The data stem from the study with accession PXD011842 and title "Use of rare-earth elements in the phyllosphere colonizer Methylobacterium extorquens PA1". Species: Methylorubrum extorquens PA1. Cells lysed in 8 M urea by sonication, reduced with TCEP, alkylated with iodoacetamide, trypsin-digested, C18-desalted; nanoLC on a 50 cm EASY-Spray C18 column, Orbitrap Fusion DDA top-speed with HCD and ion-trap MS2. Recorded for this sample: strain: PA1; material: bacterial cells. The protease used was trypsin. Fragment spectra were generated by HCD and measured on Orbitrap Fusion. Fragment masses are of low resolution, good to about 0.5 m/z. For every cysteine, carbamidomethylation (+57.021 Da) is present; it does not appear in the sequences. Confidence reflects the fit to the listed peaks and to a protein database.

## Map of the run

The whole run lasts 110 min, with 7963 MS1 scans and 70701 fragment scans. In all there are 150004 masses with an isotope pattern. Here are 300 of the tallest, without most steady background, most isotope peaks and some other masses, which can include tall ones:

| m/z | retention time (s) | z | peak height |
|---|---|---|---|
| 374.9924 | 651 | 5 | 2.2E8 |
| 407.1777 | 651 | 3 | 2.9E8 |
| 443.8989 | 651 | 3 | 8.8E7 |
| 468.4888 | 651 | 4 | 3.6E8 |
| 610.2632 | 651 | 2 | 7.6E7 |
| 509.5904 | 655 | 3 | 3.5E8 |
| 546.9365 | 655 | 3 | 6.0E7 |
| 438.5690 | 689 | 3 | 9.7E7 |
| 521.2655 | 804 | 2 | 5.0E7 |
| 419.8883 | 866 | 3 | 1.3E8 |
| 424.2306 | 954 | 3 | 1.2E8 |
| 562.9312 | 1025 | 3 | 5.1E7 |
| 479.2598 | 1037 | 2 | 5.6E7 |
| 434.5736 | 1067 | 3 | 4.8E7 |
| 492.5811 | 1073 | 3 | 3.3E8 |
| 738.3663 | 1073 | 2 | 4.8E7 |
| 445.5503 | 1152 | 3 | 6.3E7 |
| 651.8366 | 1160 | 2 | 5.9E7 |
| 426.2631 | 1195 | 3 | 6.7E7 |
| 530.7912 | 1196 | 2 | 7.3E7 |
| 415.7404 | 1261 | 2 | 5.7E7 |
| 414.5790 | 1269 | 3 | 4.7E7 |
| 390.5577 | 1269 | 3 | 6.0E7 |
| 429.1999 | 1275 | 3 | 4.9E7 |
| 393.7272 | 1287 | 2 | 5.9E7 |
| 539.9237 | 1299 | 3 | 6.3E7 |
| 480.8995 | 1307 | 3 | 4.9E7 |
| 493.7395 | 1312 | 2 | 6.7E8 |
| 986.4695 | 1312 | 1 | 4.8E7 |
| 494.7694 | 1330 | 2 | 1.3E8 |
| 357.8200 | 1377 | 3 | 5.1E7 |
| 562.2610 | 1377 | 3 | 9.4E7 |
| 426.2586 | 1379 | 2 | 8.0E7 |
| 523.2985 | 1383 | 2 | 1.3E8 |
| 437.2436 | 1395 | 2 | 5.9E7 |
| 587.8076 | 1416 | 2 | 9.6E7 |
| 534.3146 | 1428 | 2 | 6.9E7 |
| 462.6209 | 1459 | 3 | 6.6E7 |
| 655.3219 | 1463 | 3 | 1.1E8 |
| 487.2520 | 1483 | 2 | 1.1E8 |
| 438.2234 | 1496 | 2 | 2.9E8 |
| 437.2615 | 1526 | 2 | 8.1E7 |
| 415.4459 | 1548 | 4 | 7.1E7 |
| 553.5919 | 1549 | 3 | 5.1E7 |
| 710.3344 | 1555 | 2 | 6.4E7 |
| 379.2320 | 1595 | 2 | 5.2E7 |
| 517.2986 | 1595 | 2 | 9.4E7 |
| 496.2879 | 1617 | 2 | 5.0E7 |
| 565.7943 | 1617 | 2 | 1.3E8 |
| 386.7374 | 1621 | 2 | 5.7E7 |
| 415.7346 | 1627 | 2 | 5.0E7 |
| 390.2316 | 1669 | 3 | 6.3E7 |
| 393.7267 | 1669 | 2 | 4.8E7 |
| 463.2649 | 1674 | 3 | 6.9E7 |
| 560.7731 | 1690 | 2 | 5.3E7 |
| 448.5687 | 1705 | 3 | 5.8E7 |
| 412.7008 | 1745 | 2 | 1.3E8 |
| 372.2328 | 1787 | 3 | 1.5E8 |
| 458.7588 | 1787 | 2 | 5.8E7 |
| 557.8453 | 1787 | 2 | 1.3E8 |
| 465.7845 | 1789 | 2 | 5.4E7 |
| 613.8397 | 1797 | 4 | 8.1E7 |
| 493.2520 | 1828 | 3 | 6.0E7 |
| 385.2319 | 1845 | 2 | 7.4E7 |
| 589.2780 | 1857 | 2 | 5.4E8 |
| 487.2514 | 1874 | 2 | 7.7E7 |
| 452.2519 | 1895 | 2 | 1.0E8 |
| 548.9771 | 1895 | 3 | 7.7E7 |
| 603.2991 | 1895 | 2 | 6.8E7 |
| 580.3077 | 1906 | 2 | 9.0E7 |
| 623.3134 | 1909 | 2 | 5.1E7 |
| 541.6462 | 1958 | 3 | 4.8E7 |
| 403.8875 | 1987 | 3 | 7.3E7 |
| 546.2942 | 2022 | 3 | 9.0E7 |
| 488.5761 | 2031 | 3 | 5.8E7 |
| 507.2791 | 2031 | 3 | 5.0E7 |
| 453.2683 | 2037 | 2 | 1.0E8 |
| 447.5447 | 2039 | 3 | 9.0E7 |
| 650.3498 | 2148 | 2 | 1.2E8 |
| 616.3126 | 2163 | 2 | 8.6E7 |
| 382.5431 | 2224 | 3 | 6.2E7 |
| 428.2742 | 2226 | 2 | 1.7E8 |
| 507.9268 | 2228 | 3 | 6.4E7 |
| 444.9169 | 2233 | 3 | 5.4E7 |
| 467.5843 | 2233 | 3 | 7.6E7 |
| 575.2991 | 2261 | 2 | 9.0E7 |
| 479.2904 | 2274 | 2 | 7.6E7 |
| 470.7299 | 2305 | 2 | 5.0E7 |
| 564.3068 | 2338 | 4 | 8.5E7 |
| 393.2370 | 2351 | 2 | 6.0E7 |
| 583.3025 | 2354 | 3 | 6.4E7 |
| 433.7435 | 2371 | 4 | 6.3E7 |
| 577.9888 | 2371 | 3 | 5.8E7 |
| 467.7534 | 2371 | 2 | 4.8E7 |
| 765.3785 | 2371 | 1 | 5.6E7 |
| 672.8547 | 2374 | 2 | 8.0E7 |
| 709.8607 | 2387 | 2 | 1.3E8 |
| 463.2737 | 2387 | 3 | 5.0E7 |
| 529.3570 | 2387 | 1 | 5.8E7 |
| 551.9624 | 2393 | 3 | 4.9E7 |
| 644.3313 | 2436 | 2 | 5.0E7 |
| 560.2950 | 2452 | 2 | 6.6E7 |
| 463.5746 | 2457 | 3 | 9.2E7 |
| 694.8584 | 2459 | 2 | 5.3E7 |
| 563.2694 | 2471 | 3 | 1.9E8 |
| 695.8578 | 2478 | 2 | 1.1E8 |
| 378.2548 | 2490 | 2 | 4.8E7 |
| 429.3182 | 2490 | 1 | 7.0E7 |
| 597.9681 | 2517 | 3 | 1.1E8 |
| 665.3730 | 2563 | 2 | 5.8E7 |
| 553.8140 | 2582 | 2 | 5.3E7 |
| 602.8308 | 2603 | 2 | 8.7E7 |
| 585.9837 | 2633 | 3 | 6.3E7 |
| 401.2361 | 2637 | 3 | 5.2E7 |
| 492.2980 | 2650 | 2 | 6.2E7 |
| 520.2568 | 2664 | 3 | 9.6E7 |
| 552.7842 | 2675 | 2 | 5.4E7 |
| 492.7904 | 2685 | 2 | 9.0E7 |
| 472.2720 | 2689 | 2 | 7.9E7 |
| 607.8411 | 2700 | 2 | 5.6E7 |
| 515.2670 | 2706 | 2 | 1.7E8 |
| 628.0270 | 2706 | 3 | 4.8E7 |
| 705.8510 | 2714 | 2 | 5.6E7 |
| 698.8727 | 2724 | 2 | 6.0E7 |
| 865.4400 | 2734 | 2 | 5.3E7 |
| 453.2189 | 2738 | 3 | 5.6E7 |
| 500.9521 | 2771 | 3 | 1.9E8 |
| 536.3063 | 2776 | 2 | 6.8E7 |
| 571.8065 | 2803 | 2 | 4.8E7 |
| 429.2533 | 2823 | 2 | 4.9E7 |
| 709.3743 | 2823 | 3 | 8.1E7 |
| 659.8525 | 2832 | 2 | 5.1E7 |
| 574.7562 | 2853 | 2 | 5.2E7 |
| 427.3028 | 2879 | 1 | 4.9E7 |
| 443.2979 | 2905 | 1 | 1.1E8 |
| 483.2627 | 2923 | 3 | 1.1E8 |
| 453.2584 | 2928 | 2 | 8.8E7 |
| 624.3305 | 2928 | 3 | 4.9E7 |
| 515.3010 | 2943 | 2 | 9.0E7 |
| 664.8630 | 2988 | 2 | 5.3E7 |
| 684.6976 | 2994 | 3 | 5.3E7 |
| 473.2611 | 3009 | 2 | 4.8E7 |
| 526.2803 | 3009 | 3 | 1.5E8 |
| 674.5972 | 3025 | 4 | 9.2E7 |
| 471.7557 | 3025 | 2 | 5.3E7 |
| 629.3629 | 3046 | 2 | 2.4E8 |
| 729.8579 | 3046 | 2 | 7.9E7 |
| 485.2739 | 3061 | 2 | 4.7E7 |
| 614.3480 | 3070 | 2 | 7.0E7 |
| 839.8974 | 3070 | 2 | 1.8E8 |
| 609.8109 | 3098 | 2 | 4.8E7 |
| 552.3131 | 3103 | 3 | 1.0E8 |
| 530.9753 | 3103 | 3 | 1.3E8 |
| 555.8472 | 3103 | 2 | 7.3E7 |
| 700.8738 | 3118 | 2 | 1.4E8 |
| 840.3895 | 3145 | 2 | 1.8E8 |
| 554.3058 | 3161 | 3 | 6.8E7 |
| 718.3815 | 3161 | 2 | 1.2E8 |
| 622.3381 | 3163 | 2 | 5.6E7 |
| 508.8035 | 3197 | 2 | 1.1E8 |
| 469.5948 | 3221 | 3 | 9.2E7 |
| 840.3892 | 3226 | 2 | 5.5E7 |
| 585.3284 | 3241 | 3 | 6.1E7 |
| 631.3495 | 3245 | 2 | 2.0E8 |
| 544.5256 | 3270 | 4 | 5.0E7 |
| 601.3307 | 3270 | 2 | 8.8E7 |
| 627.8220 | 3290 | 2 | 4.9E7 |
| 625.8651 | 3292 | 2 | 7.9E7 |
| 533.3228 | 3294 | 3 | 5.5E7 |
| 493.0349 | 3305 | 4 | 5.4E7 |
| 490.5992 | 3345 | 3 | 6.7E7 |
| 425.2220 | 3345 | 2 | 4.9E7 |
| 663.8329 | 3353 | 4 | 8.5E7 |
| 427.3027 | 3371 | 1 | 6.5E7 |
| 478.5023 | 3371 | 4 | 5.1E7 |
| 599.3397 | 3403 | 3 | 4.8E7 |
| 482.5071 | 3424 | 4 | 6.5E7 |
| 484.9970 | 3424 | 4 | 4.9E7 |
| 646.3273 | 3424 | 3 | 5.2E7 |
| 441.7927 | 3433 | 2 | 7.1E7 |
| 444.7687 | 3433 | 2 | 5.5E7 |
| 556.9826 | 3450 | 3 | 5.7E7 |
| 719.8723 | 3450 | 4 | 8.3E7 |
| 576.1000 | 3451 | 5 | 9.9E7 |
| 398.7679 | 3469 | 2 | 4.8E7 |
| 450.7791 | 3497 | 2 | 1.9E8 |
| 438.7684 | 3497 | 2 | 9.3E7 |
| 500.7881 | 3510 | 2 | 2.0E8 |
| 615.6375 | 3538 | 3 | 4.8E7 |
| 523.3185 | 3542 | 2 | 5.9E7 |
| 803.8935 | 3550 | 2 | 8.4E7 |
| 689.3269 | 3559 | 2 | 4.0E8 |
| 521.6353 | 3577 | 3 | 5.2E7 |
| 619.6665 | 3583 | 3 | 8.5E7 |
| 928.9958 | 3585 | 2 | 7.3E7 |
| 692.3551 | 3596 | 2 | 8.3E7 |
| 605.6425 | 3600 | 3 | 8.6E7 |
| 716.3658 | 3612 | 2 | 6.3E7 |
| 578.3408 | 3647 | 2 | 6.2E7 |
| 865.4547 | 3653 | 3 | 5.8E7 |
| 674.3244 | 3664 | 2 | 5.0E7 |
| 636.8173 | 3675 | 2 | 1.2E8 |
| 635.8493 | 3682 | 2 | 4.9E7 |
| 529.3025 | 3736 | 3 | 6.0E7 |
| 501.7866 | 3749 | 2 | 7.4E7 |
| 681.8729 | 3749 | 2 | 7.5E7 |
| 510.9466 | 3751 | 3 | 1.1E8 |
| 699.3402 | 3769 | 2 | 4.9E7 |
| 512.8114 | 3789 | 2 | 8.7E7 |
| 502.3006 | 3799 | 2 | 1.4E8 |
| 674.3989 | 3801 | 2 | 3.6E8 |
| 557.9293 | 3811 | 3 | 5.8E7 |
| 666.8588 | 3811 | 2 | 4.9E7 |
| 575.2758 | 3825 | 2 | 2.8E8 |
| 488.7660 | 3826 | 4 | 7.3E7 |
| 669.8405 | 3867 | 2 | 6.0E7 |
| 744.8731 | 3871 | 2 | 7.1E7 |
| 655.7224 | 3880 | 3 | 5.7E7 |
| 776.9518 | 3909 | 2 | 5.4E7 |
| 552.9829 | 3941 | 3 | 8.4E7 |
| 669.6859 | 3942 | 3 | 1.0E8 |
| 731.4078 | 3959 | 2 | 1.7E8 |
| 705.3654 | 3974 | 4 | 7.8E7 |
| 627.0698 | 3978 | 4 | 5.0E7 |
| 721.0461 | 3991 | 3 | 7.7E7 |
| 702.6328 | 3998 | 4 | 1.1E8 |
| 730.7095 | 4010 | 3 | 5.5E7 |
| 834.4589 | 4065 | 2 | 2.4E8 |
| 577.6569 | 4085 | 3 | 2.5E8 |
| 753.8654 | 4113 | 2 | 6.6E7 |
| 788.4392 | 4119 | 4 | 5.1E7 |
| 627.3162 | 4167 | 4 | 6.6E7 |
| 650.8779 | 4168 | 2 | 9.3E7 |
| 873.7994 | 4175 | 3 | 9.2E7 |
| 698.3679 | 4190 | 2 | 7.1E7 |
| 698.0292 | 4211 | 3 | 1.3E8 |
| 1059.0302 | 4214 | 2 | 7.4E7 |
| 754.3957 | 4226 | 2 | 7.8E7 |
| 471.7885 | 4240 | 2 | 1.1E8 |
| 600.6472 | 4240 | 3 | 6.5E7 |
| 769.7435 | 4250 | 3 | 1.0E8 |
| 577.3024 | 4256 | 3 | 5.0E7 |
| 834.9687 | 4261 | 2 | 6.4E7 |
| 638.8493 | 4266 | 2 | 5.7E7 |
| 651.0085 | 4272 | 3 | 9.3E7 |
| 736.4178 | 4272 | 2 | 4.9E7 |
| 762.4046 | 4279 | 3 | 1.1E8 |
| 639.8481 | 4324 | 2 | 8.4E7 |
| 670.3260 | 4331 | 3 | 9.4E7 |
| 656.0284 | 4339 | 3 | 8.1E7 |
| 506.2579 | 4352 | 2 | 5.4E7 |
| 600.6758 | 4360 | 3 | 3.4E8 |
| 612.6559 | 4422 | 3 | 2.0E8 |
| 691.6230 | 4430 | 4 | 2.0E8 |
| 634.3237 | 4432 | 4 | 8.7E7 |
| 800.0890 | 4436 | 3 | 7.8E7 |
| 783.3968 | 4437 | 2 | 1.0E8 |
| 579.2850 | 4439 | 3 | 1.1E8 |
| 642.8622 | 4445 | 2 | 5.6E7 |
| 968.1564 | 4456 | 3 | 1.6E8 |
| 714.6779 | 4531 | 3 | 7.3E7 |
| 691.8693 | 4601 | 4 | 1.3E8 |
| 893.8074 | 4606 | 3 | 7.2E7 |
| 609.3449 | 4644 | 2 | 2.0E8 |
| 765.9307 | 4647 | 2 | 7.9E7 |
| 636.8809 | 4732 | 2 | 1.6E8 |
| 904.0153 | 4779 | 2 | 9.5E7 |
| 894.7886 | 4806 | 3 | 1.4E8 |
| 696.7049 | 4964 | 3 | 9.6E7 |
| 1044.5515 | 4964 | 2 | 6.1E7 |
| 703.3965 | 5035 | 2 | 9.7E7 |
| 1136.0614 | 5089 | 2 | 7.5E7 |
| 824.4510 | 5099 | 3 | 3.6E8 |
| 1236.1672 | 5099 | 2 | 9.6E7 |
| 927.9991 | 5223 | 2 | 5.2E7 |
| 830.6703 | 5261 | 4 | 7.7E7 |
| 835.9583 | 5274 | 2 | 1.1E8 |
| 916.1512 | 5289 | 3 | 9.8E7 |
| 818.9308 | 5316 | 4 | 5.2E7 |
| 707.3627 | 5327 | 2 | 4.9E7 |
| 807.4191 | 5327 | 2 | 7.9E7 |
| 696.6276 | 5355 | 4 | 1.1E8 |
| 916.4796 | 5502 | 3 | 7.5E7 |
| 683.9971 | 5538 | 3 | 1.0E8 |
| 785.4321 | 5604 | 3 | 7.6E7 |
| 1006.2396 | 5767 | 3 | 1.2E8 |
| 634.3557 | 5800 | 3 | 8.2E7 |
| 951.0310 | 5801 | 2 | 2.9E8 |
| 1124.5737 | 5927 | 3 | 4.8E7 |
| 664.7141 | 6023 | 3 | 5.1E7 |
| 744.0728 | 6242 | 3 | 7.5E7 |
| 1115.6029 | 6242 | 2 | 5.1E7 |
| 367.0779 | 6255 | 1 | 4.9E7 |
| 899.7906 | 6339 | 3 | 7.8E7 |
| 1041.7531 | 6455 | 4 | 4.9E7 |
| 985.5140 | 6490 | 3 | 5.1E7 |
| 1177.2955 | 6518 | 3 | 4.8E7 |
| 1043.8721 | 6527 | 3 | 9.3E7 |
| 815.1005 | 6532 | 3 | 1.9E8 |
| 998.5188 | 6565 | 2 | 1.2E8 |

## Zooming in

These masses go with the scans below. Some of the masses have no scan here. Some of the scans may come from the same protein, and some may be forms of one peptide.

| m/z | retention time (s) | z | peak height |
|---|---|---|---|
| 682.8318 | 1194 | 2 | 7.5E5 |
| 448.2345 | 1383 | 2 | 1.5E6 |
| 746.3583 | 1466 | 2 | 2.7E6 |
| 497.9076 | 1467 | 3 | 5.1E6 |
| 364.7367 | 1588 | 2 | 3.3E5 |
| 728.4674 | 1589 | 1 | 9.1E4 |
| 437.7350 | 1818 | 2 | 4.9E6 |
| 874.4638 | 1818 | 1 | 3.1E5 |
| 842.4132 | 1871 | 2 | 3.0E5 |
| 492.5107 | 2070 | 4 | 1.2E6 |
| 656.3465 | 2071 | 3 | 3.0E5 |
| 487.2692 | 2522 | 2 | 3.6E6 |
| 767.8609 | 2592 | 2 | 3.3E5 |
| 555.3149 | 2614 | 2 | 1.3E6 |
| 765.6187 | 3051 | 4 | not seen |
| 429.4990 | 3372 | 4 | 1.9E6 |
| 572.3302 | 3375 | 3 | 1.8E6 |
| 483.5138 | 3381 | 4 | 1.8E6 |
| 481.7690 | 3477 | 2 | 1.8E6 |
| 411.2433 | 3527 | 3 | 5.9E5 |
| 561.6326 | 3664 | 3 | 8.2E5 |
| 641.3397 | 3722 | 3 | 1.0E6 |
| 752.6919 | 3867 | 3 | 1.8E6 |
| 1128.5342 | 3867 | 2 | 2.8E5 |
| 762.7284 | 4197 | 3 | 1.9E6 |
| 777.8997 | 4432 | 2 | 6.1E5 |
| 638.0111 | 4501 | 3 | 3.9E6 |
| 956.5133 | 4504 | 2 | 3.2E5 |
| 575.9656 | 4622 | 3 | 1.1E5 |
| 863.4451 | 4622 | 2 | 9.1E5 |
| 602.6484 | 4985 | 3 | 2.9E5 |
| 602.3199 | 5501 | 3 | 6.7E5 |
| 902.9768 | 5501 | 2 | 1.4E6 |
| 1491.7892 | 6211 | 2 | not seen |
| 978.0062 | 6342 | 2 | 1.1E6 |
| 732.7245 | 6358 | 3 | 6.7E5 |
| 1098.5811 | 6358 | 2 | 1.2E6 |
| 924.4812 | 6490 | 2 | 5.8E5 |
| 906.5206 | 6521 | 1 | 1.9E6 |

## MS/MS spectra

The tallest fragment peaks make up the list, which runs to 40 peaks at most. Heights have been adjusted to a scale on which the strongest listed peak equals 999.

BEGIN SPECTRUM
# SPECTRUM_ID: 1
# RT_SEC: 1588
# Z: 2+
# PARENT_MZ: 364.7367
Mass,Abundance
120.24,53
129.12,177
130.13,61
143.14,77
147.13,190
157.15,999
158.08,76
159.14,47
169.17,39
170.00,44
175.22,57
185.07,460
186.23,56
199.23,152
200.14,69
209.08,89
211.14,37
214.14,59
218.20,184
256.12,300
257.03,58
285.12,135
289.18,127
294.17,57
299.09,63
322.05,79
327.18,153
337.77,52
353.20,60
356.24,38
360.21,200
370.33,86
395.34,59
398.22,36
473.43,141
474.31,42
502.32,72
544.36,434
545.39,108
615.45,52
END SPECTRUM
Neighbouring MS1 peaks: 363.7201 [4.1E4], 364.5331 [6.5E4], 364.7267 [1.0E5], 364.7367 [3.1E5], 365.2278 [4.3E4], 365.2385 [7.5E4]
Putative peptide: ALALAAAK (very high)
Interpreted peaks: y1-H2O (129.12); y1 (147.13); a2 (157.15); b2 (185.07); y2 (218.20); b3 (256.12); y3 (289.18); y4 (360.21); y5 (473.43); y5 M+1 (474.31); y6 (544.36); y6 M+1 (545.39)

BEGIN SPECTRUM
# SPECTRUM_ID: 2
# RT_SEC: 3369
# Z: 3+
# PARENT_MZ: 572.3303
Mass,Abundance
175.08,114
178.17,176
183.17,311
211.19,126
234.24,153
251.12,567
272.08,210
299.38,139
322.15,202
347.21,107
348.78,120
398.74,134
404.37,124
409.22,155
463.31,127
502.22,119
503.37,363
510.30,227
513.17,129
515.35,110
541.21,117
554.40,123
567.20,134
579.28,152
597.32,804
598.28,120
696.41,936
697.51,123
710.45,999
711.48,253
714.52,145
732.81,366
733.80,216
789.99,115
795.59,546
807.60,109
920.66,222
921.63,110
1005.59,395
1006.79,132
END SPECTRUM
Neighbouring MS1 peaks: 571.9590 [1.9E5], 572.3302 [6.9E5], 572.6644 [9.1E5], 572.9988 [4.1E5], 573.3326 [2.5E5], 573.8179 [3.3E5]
Putative peptide: LHAAFGLPIVVSTHPR (very high)
Interpreted peaks: y1 (175.08); b2 (251.12); y2 (272.08); b6^2 or y5^2 (299.38); b3 (322.15); y6^2 (348.78); b8^2 (404.37); y3 (409.22); y9^2 (503.37); y4 (510.30); b6-H2O or y5-H2O (579.28); y5 or b6 (597.32); y6 (696.41); b7 (710.45); b7 M+1 (711.48); y14^2 (732.81); y7 (795.59); b8 (807.60); b9 (920.66); b9 M+1 (921.63); y9 (1005.59); y9 M+1 (1006.79)

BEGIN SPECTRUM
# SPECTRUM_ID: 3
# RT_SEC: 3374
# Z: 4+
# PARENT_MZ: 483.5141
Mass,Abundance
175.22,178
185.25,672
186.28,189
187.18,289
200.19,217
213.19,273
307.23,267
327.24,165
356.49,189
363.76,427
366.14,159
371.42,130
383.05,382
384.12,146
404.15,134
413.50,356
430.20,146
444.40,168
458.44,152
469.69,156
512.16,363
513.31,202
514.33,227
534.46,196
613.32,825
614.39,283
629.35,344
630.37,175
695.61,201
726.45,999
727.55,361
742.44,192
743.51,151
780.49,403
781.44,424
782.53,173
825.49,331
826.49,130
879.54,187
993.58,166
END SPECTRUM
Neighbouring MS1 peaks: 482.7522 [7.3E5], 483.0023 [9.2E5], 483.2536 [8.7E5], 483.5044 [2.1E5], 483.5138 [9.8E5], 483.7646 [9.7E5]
Putative peptide: VIDHLSDVNLVLTEHAR (very high)
Interpreted peaks: y1 (175.22); a2 (185.25); b2 (213.19); y5^2 (307.23); y6^2 (363.76); y3-NH3 (366.14); y3 (383.05); y7^2 (413.50); y8^2 (469.69); y4 (512.16); y5 (613.32); y5 M+1 (614.39); y6 (726.45); y6 M+1 (727.55); b7 (780.49); y7 (825.49); y7 M+1 (826.49); b9 (993.58)

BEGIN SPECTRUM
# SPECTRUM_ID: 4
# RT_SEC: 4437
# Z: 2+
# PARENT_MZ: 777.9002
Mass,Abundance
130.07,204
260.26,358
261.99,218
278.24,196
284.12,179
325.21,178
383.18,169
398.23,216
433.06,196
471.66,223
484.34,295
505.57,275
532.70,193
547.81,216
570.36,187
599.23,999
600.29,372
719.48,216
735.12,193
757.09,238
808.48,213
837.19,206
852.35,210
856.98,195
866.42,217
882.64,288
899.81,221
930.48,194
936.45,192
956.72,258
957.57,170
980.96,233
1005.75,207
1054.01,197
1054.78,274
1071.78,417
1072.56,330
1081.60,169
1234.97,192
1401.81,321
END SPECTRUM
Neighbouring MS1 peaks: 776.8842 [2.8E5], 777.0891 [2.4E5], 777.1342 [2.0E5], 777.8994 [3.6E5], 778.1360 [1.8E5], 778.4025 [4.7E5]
Putative peptide: GPESLDEIDPEILK (high)
Interpreted peaks: y1-NH3 (130.07); y2 (260.26); b3 (284.12); b5 (484.34); b6 or y5 (599.23); y8 (956.72); y8 M+1 (957.57); y9 (1071.78)

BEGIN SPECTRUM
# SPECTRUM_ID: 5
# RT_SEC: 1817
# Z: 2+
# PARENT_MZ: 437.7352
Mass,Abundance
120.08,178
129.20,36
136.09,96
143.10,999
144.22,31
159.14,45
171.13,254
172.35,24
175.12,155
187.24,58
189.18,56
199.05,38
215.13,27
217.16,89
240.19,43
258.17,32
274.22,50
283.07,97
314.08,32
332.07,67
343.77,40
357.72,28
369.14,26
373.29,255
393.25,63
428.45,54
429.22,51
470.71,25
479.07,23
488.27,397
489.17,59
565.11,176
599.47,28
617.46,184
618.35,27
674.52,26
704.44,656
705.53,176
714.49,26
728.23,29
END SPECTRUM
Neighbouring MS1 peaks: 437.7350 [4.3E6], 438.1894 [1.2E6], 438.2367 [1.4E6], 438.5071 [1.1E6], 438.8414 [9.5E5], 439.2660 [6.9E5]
Putative peptide: GLSEDVVR (very high)
Interpreted peaks: a2 (143.10); b2 (171.13); y1 (175.12); b3-H2O (240.19); b3 (258.17); y2 (274.22); b4-H2O (369.14); y3 (373.29); y4 (488.27); y4 M+1 (489.17); y5 (617.46); y5 M+1 (618.35); y6 (704.44); y6 M+1 (705.53)

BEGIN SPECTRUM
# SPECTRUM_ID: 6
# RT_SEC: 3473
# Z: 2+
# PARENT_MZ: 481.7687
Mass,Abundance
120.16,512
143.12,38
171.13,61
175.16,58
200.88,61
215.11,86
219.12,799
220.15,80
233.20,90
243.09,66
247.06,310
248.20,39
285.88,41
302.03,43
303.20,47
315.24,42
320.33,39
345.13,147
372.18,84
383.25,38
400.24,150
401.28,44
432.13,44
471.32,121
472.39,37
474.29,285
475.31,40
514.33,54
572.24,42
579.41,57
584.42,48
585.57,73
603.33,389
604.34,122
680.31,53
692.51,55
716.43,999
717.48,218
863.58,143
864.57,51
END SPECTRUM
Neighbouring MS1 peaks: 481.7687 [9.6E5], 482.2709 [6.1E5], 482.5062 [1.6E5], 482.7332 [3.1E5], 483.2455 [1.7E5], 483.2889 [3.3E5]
Putative peptide: VFLEELGR (very high)
Interpreted peaks: immonium F (120.16); y1 (175.16); y2-NH3 (215.11); a2 (219.12); b2 (247.06); y3 (345.13); b4-H2O (471.32); b4-H2O M+1 (472.39); y4 (474.29); y4 M+1 (475.31); y5 (603.33); y5 M+1 (604.34); y6 (716.43); y6 M+1 (717.48); y7 (863.58); y7 M+1 (864.57)

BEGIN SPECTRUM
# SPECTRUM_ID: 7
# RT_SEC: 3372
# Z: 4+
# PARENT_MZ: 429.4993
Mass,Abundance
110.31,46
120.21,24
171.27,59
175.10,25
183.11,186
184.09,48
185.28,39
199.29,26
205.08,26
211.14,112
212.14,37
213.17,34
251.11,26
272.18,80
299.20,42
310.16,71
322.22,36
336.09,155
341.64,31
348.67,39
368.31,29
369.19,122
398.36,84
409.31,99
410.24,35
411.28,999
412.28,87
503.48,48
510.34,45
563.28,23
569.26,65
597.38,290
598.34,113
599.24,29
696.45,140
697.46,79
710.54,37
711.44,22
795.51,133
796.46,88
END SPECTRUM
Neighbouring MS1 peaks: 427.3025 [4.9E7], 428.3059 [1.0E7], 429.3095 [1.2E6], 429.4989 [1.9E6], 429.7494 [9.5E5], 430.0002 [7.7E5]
Same neutral mass as scan 2, at another charge and at about the same time. The peaks in common include that scan's b3, b7, y1, y2, y3, y6, y7 and y9^2.
Putative peptide: LHAAFGLPIVVSTHPR (very high)
Interpreted peaks: immonium F (120.21); y1 (175.10); b2 (251.11); y2 (272.18); b3 (322.22); y9^3 (336.09); y7^2 (398.36); y3 (409.31); y3 M+1 (410.24); y9^2 (503.48); y5 or b6 (597.38); y6 (696.45); b7 (710.54); b7 M+1 (711.44); y7 (795.51); y7 M+1 (796.46)

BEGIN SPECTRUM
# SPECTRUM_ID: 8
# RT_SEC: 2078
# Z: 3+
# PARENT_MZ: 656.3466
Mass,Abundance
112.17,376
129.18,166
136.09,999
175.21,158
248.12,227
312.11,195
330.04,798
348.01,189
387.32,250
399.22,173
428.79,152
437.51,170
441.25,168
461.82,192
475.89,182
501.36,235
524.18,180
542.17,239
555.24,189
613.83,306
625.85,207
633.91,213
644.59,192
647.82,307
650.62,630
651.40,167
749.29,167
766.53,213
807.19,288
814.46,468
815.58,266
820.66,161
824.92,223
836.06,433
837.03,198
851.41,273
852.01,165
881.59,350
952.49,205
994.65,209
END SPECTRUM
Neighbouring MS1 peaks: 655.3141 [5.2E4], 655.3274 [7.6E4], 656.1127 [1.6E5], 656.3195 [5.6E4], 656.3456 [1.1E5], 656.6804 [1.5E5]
Putative peptide: GAHAHDIATVIDHQGVAVR (very high)
Interpreted peaks: b2 (129.18); y1 (175.21); b3-H2O (248.12); b8^2 (387.32); y11^3 (399.22); b9-H2O^2 (428.79); y8^2 or b13-H2O^3 (441.25); y5 (501.36); y17^3 (613.83); precursor-H2O^3 (650.62); y7 (766.53); y15-H2O^2 (807.19); y16^2 (851.41); y8 (881.59); y9 (994.65)

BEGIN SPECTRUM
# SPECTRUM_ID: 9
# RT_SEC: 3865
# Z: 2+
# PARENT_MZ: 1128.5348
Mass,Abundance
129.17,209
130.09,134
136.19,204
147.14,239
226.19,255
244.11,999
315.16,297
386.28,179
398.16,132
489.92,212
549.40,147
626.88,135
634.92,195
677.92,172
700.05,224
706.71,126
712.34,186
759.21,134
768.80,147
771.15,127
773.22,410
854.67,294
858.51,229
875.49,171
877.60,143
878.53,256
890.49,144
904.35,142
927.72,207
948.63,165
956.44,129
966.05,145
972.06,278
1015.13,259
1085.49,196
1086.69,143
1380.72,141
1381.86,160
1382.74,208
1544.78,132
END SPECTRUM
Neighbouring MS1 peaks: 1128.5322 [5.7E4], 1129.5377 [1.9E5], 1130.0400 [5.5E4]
Putative peptide: VEYDRVDYNNIYYYAAPK (very high)
Interpreted peaks: y1-H2O (129.17); immonium Y (136.19); y1 (147.14); y2-H2O (226.19); y2 (244.11); y3 (315.16); y4 (386.28); y5 (549.40); b10^2 (634.92); y6 (712.34); b12^2 (773.22); b13^2 (854.67); y7-NH3 (858.51); y7 (875.49); b7 (877.60); y9-NH3 (1085.49); b11 (1381.86); b12 (1544.78)

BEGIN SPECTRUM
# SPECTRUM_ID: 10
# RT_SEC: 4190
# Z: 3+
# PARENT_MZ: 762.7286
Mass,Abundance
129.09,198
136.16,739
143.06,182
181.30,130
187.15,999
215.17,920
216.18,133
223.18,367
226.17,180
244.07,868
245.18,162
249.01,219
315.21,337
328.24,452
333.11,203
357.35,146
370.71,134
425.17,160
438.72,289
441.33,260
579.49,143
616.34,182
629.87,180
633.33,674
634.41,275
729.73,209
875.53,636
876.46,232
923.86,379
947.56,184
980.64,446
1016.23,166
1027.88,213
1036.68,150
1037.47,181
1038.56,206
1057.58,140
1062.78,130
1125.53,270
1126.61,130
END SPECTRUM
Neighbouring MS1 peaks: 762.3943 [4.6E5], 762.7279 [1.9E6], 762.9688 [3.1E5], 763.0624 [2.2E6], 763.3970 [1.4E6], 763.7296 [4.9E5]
Putative peptide: TLIIADKGSYVSYLEGCTAPK (very high)
Interpreted peaks: y1-H2O (129.09); immonium Y (136.16); a2 (187.15); b2 (215.17); y2-H2O (226.17); y2 (244.07); y3 (315.21); b3 (328.24); y8^2 (438.72); b4 (441.33); y6 (633.33); y6 M+1 (634.41); y8 (875.53); y8 M+1 (876.46); y17^2 (923.86); y19^2 (1036.68); y9 (1038.56); y10 (1125.53); y10 M+1 (1126.61)

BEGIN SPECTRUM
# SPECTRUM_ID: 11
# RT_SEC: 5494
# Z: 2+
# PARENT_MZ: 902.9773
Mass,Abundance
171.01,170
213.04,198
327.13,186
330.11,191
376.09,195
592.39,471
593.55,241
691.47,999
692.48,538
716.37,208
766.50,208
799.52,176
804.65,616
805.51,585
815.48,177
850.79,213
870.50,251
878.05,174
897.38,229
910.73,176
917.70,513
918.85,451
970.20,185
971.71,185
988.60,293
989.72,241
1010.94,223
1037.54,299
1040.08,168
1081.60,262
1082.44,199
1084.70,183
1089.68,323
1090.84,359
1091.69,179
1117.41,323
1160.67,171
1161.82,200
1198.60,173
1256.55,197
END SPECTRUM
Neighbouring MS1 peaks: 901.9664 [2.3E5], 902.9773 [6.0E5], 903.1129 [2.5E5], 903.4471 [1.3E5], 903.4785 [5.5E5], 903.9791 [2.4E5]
Putative peptide: GLSEEEATALIVNGFVR (very high)
Interpreted peaks: y5 (592.39); y5 M+1 (593.55); y6 (691.47); y6 M+1 (692.48); b7 (716.37); y7 (804.65); b9-H2O (870.50); y8 (917.70); y9-NH3 (971.71); y9 (988.60); y10 (1089.68); y11 (1160.67)

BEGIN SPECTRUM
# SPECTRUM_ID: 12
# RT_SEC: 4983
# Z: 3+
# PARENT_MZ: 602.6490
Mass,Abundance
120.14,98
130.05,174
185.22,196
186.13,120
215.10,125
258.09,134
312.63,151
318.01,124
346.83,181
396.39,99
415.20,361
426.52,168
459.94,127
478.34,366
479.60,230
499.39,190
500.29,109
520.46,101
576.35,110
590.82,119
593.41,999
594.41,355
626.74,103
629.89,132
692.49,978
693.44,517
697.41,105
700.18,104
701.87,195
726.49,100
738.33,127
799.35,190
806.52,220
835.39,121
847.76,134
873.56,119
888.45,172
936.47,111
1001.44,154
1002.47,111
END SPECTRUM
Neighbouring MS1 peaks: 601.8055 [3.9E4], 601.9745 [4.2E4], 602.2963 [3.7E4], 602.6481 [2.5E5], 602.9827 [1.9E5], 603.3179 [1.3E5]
Putative peptide: GLSEEEATALIVN[Deamidated]GFVR (high)
Interpreted peaks: immonium F (120.14); b3 (258.09); y6^2 (346.83); y8^2 (459.94); y4 (478.34); y5-NH3 (576.35); y5 (593.41); y5 M+1 (594.41); y6 (692.49); b8-H2O (799.35); b9 (888.45); b10 (1001.44); b10 M+1 (1002.47)

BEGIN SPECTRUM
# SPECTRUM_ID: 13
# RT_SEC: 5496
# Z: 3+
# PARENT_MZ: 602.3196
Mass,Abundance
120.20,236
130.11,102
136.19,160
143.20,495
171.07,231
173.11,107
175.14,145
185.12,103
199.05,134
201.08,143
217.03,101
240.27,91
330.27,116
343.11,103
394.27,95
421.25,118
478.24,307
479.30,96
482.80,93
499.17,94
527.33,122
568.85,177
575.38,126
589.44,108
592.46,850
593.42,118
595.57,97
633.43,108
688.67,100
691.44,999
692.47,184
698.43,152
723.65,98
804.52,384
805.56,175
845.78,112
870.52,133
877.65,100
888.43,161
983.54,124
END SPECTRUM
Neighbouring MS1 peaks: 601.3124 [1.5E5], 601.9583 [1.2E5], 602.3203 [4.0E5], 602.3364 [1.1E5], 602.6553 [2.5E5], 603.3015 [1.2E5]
The same neutral mass as scan 11, in a different charge state and at about the same time. Recurring here: that scan's y5, y6 and y7.
Putative peptide: GLSEEEATALIVNGFVR (very high)
Interpreted peaks: immonium F (120.20); a2 (143.20); b2 (171.07); y1 (175.14); y3 (421.25); y4 (478.24); y4 M+1 (479.30); y5 (592.46); y5 M+1 (593.42); y6 (691.44); y6 M+1 (692.47); y7 (804.52); y7 M+1 (805.56); b9 (888.43); b10-H2O (983.54)

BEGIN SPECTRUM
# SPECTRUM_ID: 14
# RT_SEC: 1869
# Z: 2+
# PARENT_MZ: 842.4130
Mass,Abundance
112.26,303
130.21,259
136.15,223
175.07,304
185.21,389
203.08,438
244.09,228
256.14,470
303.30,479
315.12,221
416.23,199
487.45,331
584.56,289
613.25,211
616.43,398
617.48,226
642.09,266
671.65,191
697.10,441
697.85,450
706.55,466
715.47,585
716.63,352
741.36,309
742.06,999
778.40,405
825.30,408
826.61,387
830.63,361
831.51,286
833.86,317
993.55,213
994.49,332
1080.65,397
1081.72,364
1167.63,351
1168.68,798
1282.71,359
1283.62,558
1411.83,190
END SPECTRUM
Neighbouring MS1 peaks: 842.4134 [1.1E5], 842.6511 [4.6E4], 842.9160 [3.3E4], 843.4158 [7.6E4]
Putative peptide: TTAQDSSYDVEAIRK (very high)
Interpreted peaks: y1-NH3 (130.21); immonium Y (136.15); a2 (175.07); b2-H2O (185.21); b2 (203.08); b3-H2O (256.14); y2 (303.30); y3 (416.23); y4 (487.45); y10^2 (584.56); y5 (616.43); y11^2 (642.09); y6 (715.47); y6 M+1 (716.63); y13^2 (741.36); y7 (830.63); precursor-H2O^2 (833.86); y8 (993.55); y9 (1080.65); y10 (1167.63); y11 (1282.71)

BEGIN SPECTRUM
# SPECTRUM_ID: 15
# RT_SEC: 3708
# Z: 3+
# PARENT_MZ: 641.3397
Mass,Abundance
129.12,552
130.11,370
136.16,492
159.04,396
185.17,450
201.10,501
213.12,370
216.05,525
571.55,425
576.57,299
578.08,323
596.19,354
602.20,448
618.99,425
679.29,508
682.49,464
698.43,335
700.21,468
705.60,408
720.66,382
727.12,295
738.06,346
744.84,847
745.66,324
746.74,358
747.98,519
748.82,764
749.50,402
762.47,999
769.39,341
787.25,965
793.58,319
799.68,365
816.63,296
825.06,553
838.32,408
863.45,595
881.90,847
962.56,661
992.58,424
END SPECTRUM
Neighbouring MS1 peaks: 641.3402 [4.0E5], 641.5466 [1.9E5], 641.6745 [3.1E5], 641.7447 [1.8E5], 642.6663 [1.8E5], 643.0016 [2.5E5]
Putative peptide: SKISWTQVETGSAITWK (high)
Interpreted peaks: y1-H2O (129.12); immonium W (159.04); b2 (216.05); y6 (705.60); b14^2 (744.84); y7 (762.47); y8 (863.45); y9 (992.58)

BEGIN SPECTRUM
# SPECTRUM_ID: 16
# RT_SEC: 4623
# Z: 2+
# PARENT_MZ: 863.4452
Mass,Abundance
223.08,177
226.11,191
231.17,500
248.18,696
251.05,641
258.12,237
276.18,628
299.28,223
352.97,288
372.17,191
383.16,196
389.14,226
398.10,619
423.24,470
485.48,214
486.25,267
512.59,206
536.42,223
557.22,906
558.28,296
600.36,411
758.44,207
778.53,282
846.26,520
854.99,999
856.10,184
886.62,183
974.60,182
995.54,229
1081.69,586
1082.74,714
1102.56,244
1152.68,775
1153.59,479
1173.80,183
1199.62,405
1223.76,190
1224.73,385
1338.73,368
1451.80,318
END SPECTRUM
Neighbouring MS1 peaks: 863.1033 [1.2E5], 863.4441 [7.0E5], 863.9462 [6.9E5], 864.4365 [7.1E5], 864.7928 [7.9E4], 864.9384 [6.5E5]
Putative peptide: QFLNAASTDEIIFTR (very high)
Interpreted peaks: a2 (248.18); b2-H2O or y2-H2O (258.12); y2 or b2 (276.18); b3-NH3 (372.17); b3 (389.14); y3 (423.24); b4-NH3 (486.25); y4 (536.42); y6 (778.53); y9 (1081.69); y10 (1152.68); y10 M+1 (1153.59); y11 (1223.76)

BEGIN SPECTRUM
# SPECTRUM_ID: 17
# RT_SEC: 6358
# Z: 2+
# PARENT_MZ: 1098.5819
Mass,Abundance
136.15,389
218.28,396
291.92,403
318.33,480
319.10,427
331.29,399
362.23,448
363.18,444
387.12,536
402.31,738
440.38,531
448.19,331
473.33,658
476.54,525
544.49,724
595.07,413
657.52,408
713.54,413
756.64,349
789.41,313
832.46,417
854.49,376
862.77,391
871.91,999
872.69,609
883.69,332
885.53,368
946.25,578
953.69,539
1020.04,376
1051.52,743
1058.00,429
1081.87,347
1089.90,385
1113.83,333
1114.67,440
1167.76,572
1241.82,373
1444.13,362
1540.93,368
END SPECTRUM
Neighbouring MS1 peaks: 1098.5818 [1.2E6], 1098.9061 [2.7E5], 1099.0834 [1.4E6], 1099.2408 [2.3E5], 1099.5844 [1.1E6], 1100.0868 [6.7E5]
Putative peptide: ASFGLYNTTQEIDVLAAALAK (very high)
Interpreted peaks: immonium Y (136.15); y2 (218.28); y3 (331.29); y4 (402.31); y5 (473.33); b5 (476.54); y6 (544.49); y7 (657.52); y8 (756.64); b8 (854.49); y18^2 (946.25); precursor-H2O^2 (1089.90); y11 (1113.83); y12 (1241.82); y14 (1444.13)

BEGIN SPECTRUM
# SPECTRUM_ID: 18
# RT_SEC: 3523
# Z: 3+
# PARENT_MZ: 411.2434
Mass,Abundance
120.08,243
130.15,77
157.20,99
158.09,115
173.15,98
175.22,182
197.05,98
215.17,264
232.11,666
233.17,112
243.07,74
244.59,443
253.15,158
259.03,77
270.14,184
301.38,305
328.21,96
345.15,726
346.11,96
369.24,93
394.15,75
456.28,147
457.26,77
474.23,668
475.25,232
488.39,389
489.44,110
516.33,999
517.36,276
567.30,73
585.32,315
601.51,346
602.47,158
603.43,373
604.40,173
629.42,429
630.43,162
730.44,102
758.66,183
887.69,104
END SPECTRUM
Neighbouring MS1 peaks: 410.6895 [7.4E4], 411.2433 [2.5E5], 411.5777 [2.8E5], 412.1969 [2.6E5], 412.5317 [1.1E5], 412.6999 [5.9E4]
Compared with scan 6, this peptide measures about 269.19 Da heavier. Recurring here: scan 6's y1, y3, y4 and y5. Moved by the same mass: that scan's b2 to 516.33 (b4 here).
Putative peptide: LRVFLEELGR (very high)
Interpreted peaks: immonium F (120.08); y1-H2O (157.20); y1-NH3 (158.09); y3^2 (173.15); y1 (175.22); y2-NH3 (215.17); y2 (232.11); b2-NH3 (253.15); b4^2 (259.03); b2 (270.14); y3-NH3 (328.21); y3 (345.15); b3 (369.24); y4-H2O (456.28); y4 (474.23); y4 M+1 (475.25); b4 (516.33); b4 M+1 (517.36); y5 (603.43); y5 M+1 (604.40); b5 (629.42); b5 M+1 (630.43)

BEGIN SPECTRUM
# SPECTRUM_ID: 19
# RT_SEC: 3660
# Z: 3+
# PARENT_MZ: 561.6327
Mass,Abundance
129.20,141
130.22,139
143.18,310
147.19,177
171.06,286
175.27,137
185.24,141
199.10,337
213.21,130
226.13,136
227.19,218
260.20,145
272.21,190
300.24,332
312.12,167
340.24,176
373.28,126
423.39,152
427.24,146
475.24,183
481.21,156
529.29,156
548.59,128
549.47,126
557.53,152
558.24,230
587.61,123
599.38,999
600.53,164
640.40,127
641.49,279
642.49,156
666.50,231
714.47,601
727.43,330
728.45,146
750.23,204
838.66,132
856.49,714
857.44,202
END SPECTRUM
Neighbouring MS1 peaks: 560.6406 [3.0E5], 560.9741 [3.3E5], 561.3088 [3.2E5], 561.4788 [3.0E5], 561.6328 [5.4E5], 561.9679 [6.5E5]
Putative peptide: KGPESLDEIDPEILK (very high)
Interpreted peaks: y1-H2O (129.20); y1 (147.19); y2 (260.20); y5^2 (300.24); y3 (373.28); b5-H2O (481.21); y5 (599.38); y5 M+1 (600.53); y6 (714.47); b7 (727.43); b7 M+1 (728.45); b8 (856.49); b8 M+1 (857.44)

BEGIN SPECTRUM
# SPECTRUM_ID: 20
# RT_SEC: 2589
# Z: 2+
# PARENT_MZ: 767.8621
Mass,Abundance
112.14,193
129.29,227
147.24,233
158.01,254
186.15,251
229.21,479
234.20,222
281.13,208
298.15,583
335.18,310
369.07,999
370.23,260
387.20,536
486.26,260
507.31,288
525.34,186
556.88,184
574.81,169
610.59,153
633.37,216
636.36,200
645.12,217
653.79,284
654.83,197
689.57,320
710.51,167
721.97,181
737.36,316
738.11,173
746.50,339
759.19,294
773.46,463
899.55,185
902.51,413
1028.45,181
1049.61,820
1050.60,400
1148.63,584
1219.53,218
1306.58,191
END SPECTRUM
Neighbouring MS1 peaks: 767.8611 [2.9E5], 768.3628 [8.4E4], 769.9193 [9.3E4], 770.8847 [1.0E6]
Putative peptide: [Carbamyl]-NASAVFEHEATTSK (high)
Interpreted peaks: y1 (147.24); b1 (158.01); b2 (229.21); y2 (234.20); b3-H2O (298.15); y3 (335.18); b4 (387.20); b5 (486.26); y5 (507.31); y9^2 (525.34); y10^2 (574.81); y11^2 (610.59); b6 (633.37); y6 (636.36); y12^2 (653.79); y13^2 (689.57); precursor-H2O^2 (759.19); y7 (773.46); b8 (899.55); y8 (902.51); b9 (1028.45); y9 (1049.61); y9 M+1 (1050.60); y10 (1148.63); y11 (1219.53); y12 (1306.58)

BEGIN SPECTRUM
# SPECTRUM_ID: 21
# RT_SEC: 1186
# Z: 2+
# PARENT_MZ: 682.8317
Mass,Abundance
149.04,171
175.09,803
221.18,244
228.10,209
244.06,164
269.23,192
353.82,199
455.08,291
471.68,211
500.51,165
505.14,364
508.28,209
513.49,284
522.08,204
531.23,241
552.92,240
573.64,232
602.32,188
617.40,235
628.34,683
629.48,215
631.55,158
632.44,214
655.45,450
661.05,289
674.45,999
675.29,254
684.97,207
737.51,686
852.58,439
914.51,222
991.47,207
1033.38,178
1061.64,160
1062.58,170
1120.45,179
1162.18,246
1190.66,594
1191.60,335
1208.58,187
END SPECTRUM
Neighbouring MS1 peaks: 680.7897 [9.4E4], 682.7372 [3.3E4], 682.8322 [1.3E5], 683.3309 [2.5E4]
Putative peptide: INERDTGQFER (very high)
Interpreted peaks: y1 (175.09); b2 (228.10); y8^2 (505.14); b4 (513.49); b5 (628.34); b5 M+1 (629.48); y6 (737.51); y7 (852.58); b8 (914.51); y8-NH3 (991.47); b9 (1061.64); b10 (1190.66); b10 M+1 (1191.60)

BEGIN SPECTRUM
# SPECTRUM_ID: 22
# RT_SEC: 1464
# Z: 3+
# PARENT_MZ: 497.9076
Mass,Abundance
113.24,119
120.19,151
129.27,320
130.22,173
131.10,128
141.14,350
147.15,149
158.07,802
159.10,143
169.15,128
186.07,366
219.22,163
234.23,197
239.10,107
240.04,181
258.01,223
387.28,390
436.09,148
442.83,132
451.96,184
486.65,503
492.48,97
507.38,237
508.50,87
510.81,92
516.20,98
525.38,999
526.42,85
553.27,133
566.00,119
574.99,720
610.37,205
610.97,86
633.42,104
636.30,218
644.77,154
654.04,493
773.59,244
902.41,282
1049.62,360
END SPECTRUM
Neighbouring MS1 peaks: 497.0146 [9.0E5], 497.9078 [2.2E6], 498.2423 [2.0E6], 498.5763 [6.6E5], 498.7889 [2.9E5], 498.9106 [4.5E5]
Against scan 20, the neutral mass is about 43.01 Da lighter. Recurring here: scan 20's y6, y7, y8, y9, y9^2, y10^2, y11^2 and y12^2. Moved by the same mass: that scan's b2 to 186.07.
Putative peptide: NASAVFEHEATTSK (very high)
Interpreted peaks: immonium F (120.19); y1-H2O (129.27); y1 (147.15); a2 (158.07); b2-NH3 (169.15); b2 (186.07); y2 (234.23); y7^2 (387.28); y4 (436.09); y8-H2O^2 (442.83); y8^2 (451.96); y5 (507.38); y5 M+1 (508.50); y9^2 (525.38); y10-H2O^2 (566.00); y10^2 (574.99); y11^2 (610.37); y6 (636.30); y12^2 (654.04); y7 (773.59); y8 (902.41); y9 (1049.62)

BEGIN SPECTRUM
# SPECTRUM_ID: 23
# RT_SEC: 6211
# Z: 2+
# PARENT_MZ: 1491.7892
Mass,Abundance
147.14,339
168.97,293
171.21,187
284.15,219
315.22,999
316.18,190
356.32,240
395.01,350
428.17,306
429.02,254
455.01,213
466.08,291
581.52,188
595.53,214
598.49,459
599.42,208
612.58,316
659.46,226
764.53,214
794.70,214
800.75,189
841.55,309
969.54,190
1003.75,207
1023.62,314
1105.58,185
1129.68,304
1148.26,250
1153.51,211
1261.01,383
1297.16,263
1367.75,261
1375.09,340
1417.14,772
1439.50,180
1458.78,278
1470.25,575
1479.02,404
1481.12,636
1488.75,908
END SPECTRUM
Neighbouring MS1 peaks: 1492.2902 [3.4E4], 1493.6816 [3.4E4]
Putative peptide: ADAVLELEQPDAVLIYGDTNSGLAVIPAK (high)
Interpreted peaks: y1 (147.14); b2-H2O (168.97); y3 (315.22); y4 (428.17); y6-NH3 or b6-H2O (581.52); y6 (598.49); b8 (841.55); b9 or y10 (969.54); a11 (1153.51)

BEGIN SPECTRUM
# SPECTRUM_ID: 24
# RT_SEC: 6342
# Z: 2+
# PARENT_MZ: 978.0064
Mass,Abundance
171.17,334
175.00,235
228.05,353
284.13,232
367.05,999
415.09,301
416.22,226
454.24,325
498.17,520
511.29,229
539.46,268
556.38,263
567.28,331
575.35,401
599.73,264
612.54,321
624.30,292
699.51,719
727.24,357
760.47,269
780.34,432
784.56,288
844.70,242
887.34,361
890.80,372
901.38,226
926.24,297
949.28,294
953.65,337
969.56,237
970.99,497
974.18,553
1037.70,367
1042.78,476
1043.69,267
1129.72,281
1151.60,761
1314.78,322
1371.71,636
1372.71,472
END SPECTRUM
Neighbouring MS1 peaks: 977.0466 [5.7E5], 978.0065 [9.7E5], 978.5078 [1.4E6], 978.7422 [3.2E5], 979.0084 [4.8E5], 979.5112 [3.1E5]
Putative peptide: [Gln->pyro-Glu]-QIAAMGGDVSPFVPSVVAAR (high)
Interpreted peaks: y1 (175.00); y2-H2O (228.05); b4 (367.05); b5 (498.17); y11-H2O^2 (556.38); b7 (612.54); y7 (699.51); b8 (727.24); y10 (1042.78); y10 M+1 (1043.69); y11 (1129.72)

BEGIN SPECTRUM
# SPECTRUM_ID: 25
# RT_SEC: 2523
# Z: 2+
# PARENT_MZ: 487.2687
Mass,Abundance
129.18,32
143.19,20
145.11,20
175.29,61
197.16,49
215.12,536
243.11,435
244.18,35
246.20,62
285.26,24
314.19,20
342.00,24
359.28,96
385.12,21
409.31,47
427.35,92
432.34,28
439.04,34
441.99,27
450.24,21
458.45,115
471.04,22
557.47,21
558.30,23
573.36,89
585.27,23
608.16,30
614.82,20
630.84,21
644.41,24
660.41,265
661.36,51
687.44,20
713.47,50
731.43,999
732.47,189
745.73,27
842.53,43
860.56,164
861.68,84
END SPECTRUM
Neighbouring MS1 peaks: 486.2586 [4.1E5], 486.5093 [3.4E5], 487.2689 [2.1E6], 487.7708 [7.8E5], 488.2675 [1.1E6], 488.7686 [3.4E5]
Putative peptide: IEASDVLAR (very high)
Interpreted peaks: y1 (175.29); a2 (215.12); b2 (243.11); y2 (246.20); b3 (314.19); y3 (359.28); y4 (458.45); y5 (573.36); y6 (660.41); y6 M+1 (661.36); y7-H2O (713.47); y7 (731.43); y7 M+1 (732.47); y8-H2O (842.53); y8 (860.56); y8 M+1 (861.68)

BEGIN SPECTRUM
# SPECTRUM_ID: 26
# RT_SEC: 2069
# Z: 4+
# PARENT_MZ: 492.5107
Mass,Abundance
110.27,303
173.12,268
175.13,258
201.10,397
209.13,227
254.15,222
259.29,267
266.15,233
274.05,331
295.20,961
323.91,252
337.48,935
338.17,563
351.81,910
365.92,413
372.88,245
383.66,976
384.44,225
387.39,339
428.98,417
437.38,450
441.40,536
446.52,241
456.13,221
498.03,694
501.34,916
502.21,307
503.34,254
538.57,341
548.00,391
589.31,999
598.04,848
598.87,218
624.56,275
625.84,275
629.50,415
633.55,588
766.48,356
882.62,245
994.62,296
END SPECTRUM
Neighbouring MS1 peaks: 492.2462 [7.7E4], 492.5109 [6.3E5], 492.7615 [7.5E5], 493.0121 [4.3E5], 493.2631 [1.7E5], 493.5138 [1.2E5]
The same neutral mass as scan 8, in a different charge state and at about the same time. Shared peaks include scan 8's b8^2, y1, y5, y7 and y9.
Putative peptide: GAHAHDIATVIDHQGVAVR (very high)
Interpreted peaks: immonium H (110.27); y3^2 (173.12); y1 (175.13); b3 (266.15); b6^2 (295.20); b7^2 (351.81); b8^2 (387.39); y8^2 (441.40); y9^2 (498.03); y5 (501.34); y5 M+1 (502.21); b6 (589.31); y11^2 (598.04); y12-H2O^2 (624.56); y6 (629.50); y12^2 (633.55); y7 (766.48); y9 (994.62)

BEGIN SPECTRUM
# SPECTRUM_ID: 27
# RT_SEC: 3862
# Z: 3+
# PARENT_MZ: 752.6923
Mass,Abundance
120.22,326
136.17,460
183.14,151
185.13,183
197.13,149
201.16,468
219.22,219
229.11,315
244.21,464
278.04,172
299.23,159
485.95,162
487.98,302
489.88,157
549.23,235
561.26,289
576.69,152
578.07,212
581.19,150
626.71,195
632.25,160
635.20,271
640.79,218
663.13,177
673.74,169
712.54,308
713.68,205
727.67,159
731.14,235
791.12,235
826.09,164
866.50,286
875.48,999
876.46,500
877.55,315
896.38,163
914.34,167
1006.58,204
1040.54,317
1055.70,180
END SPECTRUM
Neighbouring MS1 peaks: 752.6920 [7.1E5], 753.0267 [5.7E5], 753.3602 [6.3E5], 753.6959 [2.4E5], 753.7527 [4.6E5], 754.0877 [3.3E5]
The same neutral mass as scan 9, in a different charge state and at about the same time. Shared peaks include scan 9's b10^2, y2, y5, y6 and y7.
Putative peptide: VEYDRVDYNNIYYYAAPK (very high)
Interpreted peaks: immonium Y (136.17); a2 (201.16); b2 (229.11); y2 (244.21); y5 (549.23); b9^2 (578.07); b10^2 (635.20); y6 (712.54); y14-H2O^2 (866.50); y7 (875.48); y7 M+1 (876.46); b8 (1040.54); b17^2 (1055.70)

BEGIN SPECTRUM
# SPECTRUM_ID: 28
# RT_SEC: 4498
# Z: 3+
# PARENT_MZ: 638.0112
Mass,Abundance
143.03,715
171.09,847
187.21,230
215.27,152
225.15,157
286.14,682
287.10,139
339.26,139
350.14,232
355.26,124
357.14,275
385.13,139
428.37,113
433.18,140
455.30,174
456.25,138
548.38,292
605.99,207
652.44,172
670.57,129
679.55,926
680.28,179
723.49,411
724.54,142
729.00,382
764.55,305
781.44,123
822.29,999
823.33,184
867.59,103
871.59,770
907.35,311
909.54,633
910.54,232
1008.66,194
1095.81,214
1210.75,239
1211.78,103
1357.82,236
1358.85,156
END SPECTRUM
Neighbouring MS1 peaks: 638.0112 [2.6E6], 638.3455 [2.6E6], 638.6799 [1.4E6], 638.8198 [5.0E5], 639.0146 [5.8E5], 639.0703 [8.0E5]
Putative peptide: VAVDAVFDSVSVATTFRK (very high)
Interpreted peaks: b2 (171.09); b4 (385.13); a5 (428.37); y8^2 (455.30); y10^2 or y15^3 (548.38); y11^2 (605.99); y5 (652.44); y12-H2O^2 (670.57); y12^2 (679.55); y6 (723.49); y6 M+1 (724.54); y13^2 (729.00); y14^2 (764.55); y15^2 (822.29); y16^2 (871.59); y17^2 (907.35); y8 (909.54); y8 M+1 (910.54); y9 (1008.66); y10 (1095.81); y11 (1210.75); y11 M+1 (1211.78); y12 (1357.82); y12 M+1 (1358.85)

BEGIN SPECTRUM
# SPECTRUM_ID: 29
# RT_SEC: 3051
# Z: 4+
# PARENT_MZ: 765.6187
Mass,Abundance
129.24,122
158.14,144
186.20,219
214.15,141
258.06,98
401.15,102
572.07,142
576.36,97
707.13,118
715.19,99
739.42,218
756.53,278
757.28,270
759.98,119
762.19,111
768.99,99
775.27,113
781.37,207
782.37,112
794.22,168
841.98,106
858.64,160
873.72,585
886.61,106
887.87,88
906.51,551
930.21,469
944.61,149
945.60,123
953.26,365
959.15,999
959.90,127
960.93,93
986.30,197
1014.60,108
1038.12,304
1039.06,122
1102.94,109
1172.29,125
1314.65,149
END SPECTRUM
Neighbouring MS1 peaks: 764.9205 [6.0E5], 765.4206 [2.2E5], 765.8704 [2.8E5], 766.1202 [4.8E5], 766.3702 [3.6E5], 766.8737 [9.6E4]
Putative peptide: NASAVFEHEATTSKISEDQKFYCLQR (high)
Interpreted peaks: a2 or y1-NH3 (158.14); b2 (186.20); y4 (576.36); y5 (739.42); y19^3 (781.37); b15^2 or y12^2 (794.22); y6 (886.61); y22^3 (906.51); y23^3 (930.21); y24^3 or b18^2 (959.15); y7 (1014.60); y17^2 (1038.12); y18^2 (1102.94)

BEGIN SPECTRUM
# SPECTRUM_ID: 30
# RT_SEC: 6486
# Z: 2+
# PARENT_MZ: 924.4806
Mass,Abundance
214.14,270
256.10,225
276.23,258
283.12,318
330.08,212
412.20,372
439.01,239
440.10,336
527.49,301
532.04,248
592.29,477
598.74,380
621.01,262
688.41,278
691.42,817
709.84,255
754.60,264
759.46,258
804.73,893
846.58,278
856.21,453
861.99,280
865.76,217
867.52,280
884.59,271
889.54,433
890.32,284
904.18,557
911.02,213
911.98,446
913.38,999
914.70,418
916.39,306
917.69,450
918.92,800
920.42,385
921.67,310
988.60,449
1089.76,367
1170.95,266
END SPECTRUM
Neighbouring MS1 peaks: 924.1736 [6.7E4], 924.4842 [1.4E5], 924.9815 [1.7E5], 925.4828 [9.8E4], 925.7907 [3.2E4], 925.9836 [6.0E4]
Relative to scan 11, the neutral mass is about 43.01 Da heavier. The peaks in common include scan 11's y5, y6, y7, y8, y9 and y10. Shifted by that mass: scan 11's b7 to 759.46.
Putative peptide: [Carbamyl]-GLSEEEATALIVNGFVR (moderate)
Interpreted peaks: b2 (214.14); y2-H2O (256.10); b3-H2O (283.12); b4-H2O (412.20); y5 (592.29); b6 (688.41); y6 (691.42); y13^2 (709.84); b7 (759.46); y7 (804.73); y16-H2O^2 (865.76); b9-H2O (913.38); precursor-NH3^2 (916.39); y8 (917.69); y9 (988.60); y10 (1089.76)

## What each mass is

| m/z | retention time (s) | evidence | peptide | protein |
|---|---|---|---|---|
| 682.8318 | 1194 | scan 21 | INERDTGQFER | sufB |
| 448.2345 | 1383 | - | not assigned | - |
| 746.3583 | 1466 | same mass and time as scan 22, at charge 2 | NASAVFEHEATTSK | sufB |
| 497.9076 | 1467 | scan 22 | NASAVFEHEATTSK | sufB |
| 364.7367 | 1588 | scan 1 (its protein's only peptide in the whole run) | ALALAAAK | TenA family protein (A0AAX3WE40) (rests on one peptide) |
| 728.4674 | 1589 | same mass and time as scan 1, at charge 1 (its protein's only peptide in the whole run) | ALALAAAK | TenA family protein (A0AAX3WE40) (rests on one peptide) |
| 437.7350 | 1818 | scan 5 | GLSEDVVR | sufB |
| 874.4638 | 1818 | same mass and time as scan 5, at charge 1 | GLSEDVVR | sufB |
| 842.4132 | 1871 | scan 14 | TTAQDSSYDVEAIRK | sufS |
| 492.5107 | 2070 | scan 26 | GAHAHDIATVIDHQGVAVR | sufS |
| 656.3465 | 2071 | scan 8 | GAHAHDIATVIDHQGVAVR | sufS |
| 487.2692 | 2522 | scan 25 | IEASDVLAR | UDP-N-acetylglucosamine 2-epimerase (A0A2N9ALI2) |
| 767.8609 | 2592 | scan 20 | [Carbamyl]-NASAVFEHEATTSK | sufB |
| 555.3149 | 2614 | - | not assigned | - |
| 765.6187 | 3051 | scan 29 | NASAVFEHEATTSKISEDQKFYCLQR | sufB |
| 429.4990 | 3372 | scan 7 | LHAAFGLPIVVSTHPR | UDP-N-acetylglucosamine 2-epimerase (A0A2N9ALI2) |
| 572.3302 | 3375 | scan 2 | LHAAFGLPIVVSTHPR | UDP-N-acetylglucosamine 2-epimerase (A0A2N9ALI2) |
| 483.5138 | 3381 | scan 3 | VIDHLSDVNLVLTEHAR | UDP-N-acetylglucosamine 2-epimerase (A0A2N9ALI2) |
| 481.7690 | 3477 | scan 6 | VFLEELGR | UDP-N-acetylglucosamine 2-epimerase (A0A2N9ALI2) |
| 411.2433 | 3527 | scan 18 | LRVFLEELGR | UDP-N-acetylglucosamine 2-epimerase (A0A2N9ALI2) |
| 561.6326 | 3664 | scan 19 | KGPESLDEIDPEILK | sufB |
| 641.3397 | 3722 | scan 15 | SKISWTQVETGSAITWK | sufB |
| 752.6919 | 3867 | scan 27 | VEYDRVDYNNIYYYAAPK | sufB |
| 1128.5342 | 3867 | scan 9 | VEYDRVDYNNIYYYAAPK | sufB |
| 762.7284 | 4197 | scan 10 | TLIIADKGSYVSYLEGCTAPK | sufB |
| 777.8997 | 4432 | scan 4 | GPESLDEIDPEILK | sufB |
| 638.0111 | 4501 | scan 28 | VAVDAVFDSVSVATTFRK | sufB |
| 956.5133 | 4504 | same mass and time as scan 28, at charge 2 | VAVDAVFDSVSVATTFRK | sufB |
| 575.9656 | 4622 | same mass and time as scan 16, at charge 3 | QFLNAASTDEIIFTR | sufS |
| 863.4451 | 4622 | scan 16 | QFLNAASTDEIIFTR | sufS |
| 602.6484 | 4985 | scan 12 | GLSEEEATALIVN[Deamidated]GFVR | sufB |
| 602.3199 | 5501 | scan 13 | GLSEEEATALIVNGFVR | sufB |
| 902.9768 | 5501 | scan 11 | GLSEEEATALIVNGFVR | sufB |
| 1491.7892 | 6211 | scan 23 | ADAVLELEQPDAVLIYGDTNSGLAVIPAK | UDP-N-acetylglucosamine 2-epimerase (A0A2N9ALI2) |
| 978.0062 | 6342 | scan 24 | [Gln->pyro-Glu]-QIAAMGGDVSPFVPSVVAAR | coaD |
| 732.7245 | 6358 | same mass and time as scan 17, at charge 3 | ASFGLYNTTQEIDVLAAALAK | sufS |
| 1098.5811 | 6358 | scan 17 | ASFGLYNTTQEIDVLAAALAK | sufS |
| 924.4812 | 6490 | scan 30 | [Carbamyl]-GLSEEEATALIVNGFVR (uncertain) | sufB, if the peptide is right |
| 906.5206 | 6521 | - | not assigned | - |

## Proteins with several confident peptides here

- Scans 2, 3, 6, 7, 18, 23 and 25: 6 peptides of UDP-N-acetylglucosamine 2-epimerase (TK0001_1609, A0A2N9ALI2, Methylorubrum extorquens). These scans cover residues 78-106, 134-150, 181-189 and 214-239 of its 378 residues.
- Scans 4, 5, 9, 10, 11, 12, 13, 15, 19, 20, 21, 22, 27, 28 and 29: 11 peptides of Fe-S cluster assembly protein SufB (sufB, A0AAX3WCG5, Methylorubrum extorquens). These scans cover residues 35-42, 76-93, 95-109, 133-150, 220-251, 306-322 and 420-462 of its 489 residues. Scan 30 may belong here too.
- Scans 8, 14, 16, 17 and 26: 4 peptides of Cysteine desulfurase (sufS, A0A1S1NXI1, Methylorubrum extorquens). These scans cover residues 7-21, 89-103, 353-371 and 392-412 of its 418 residues.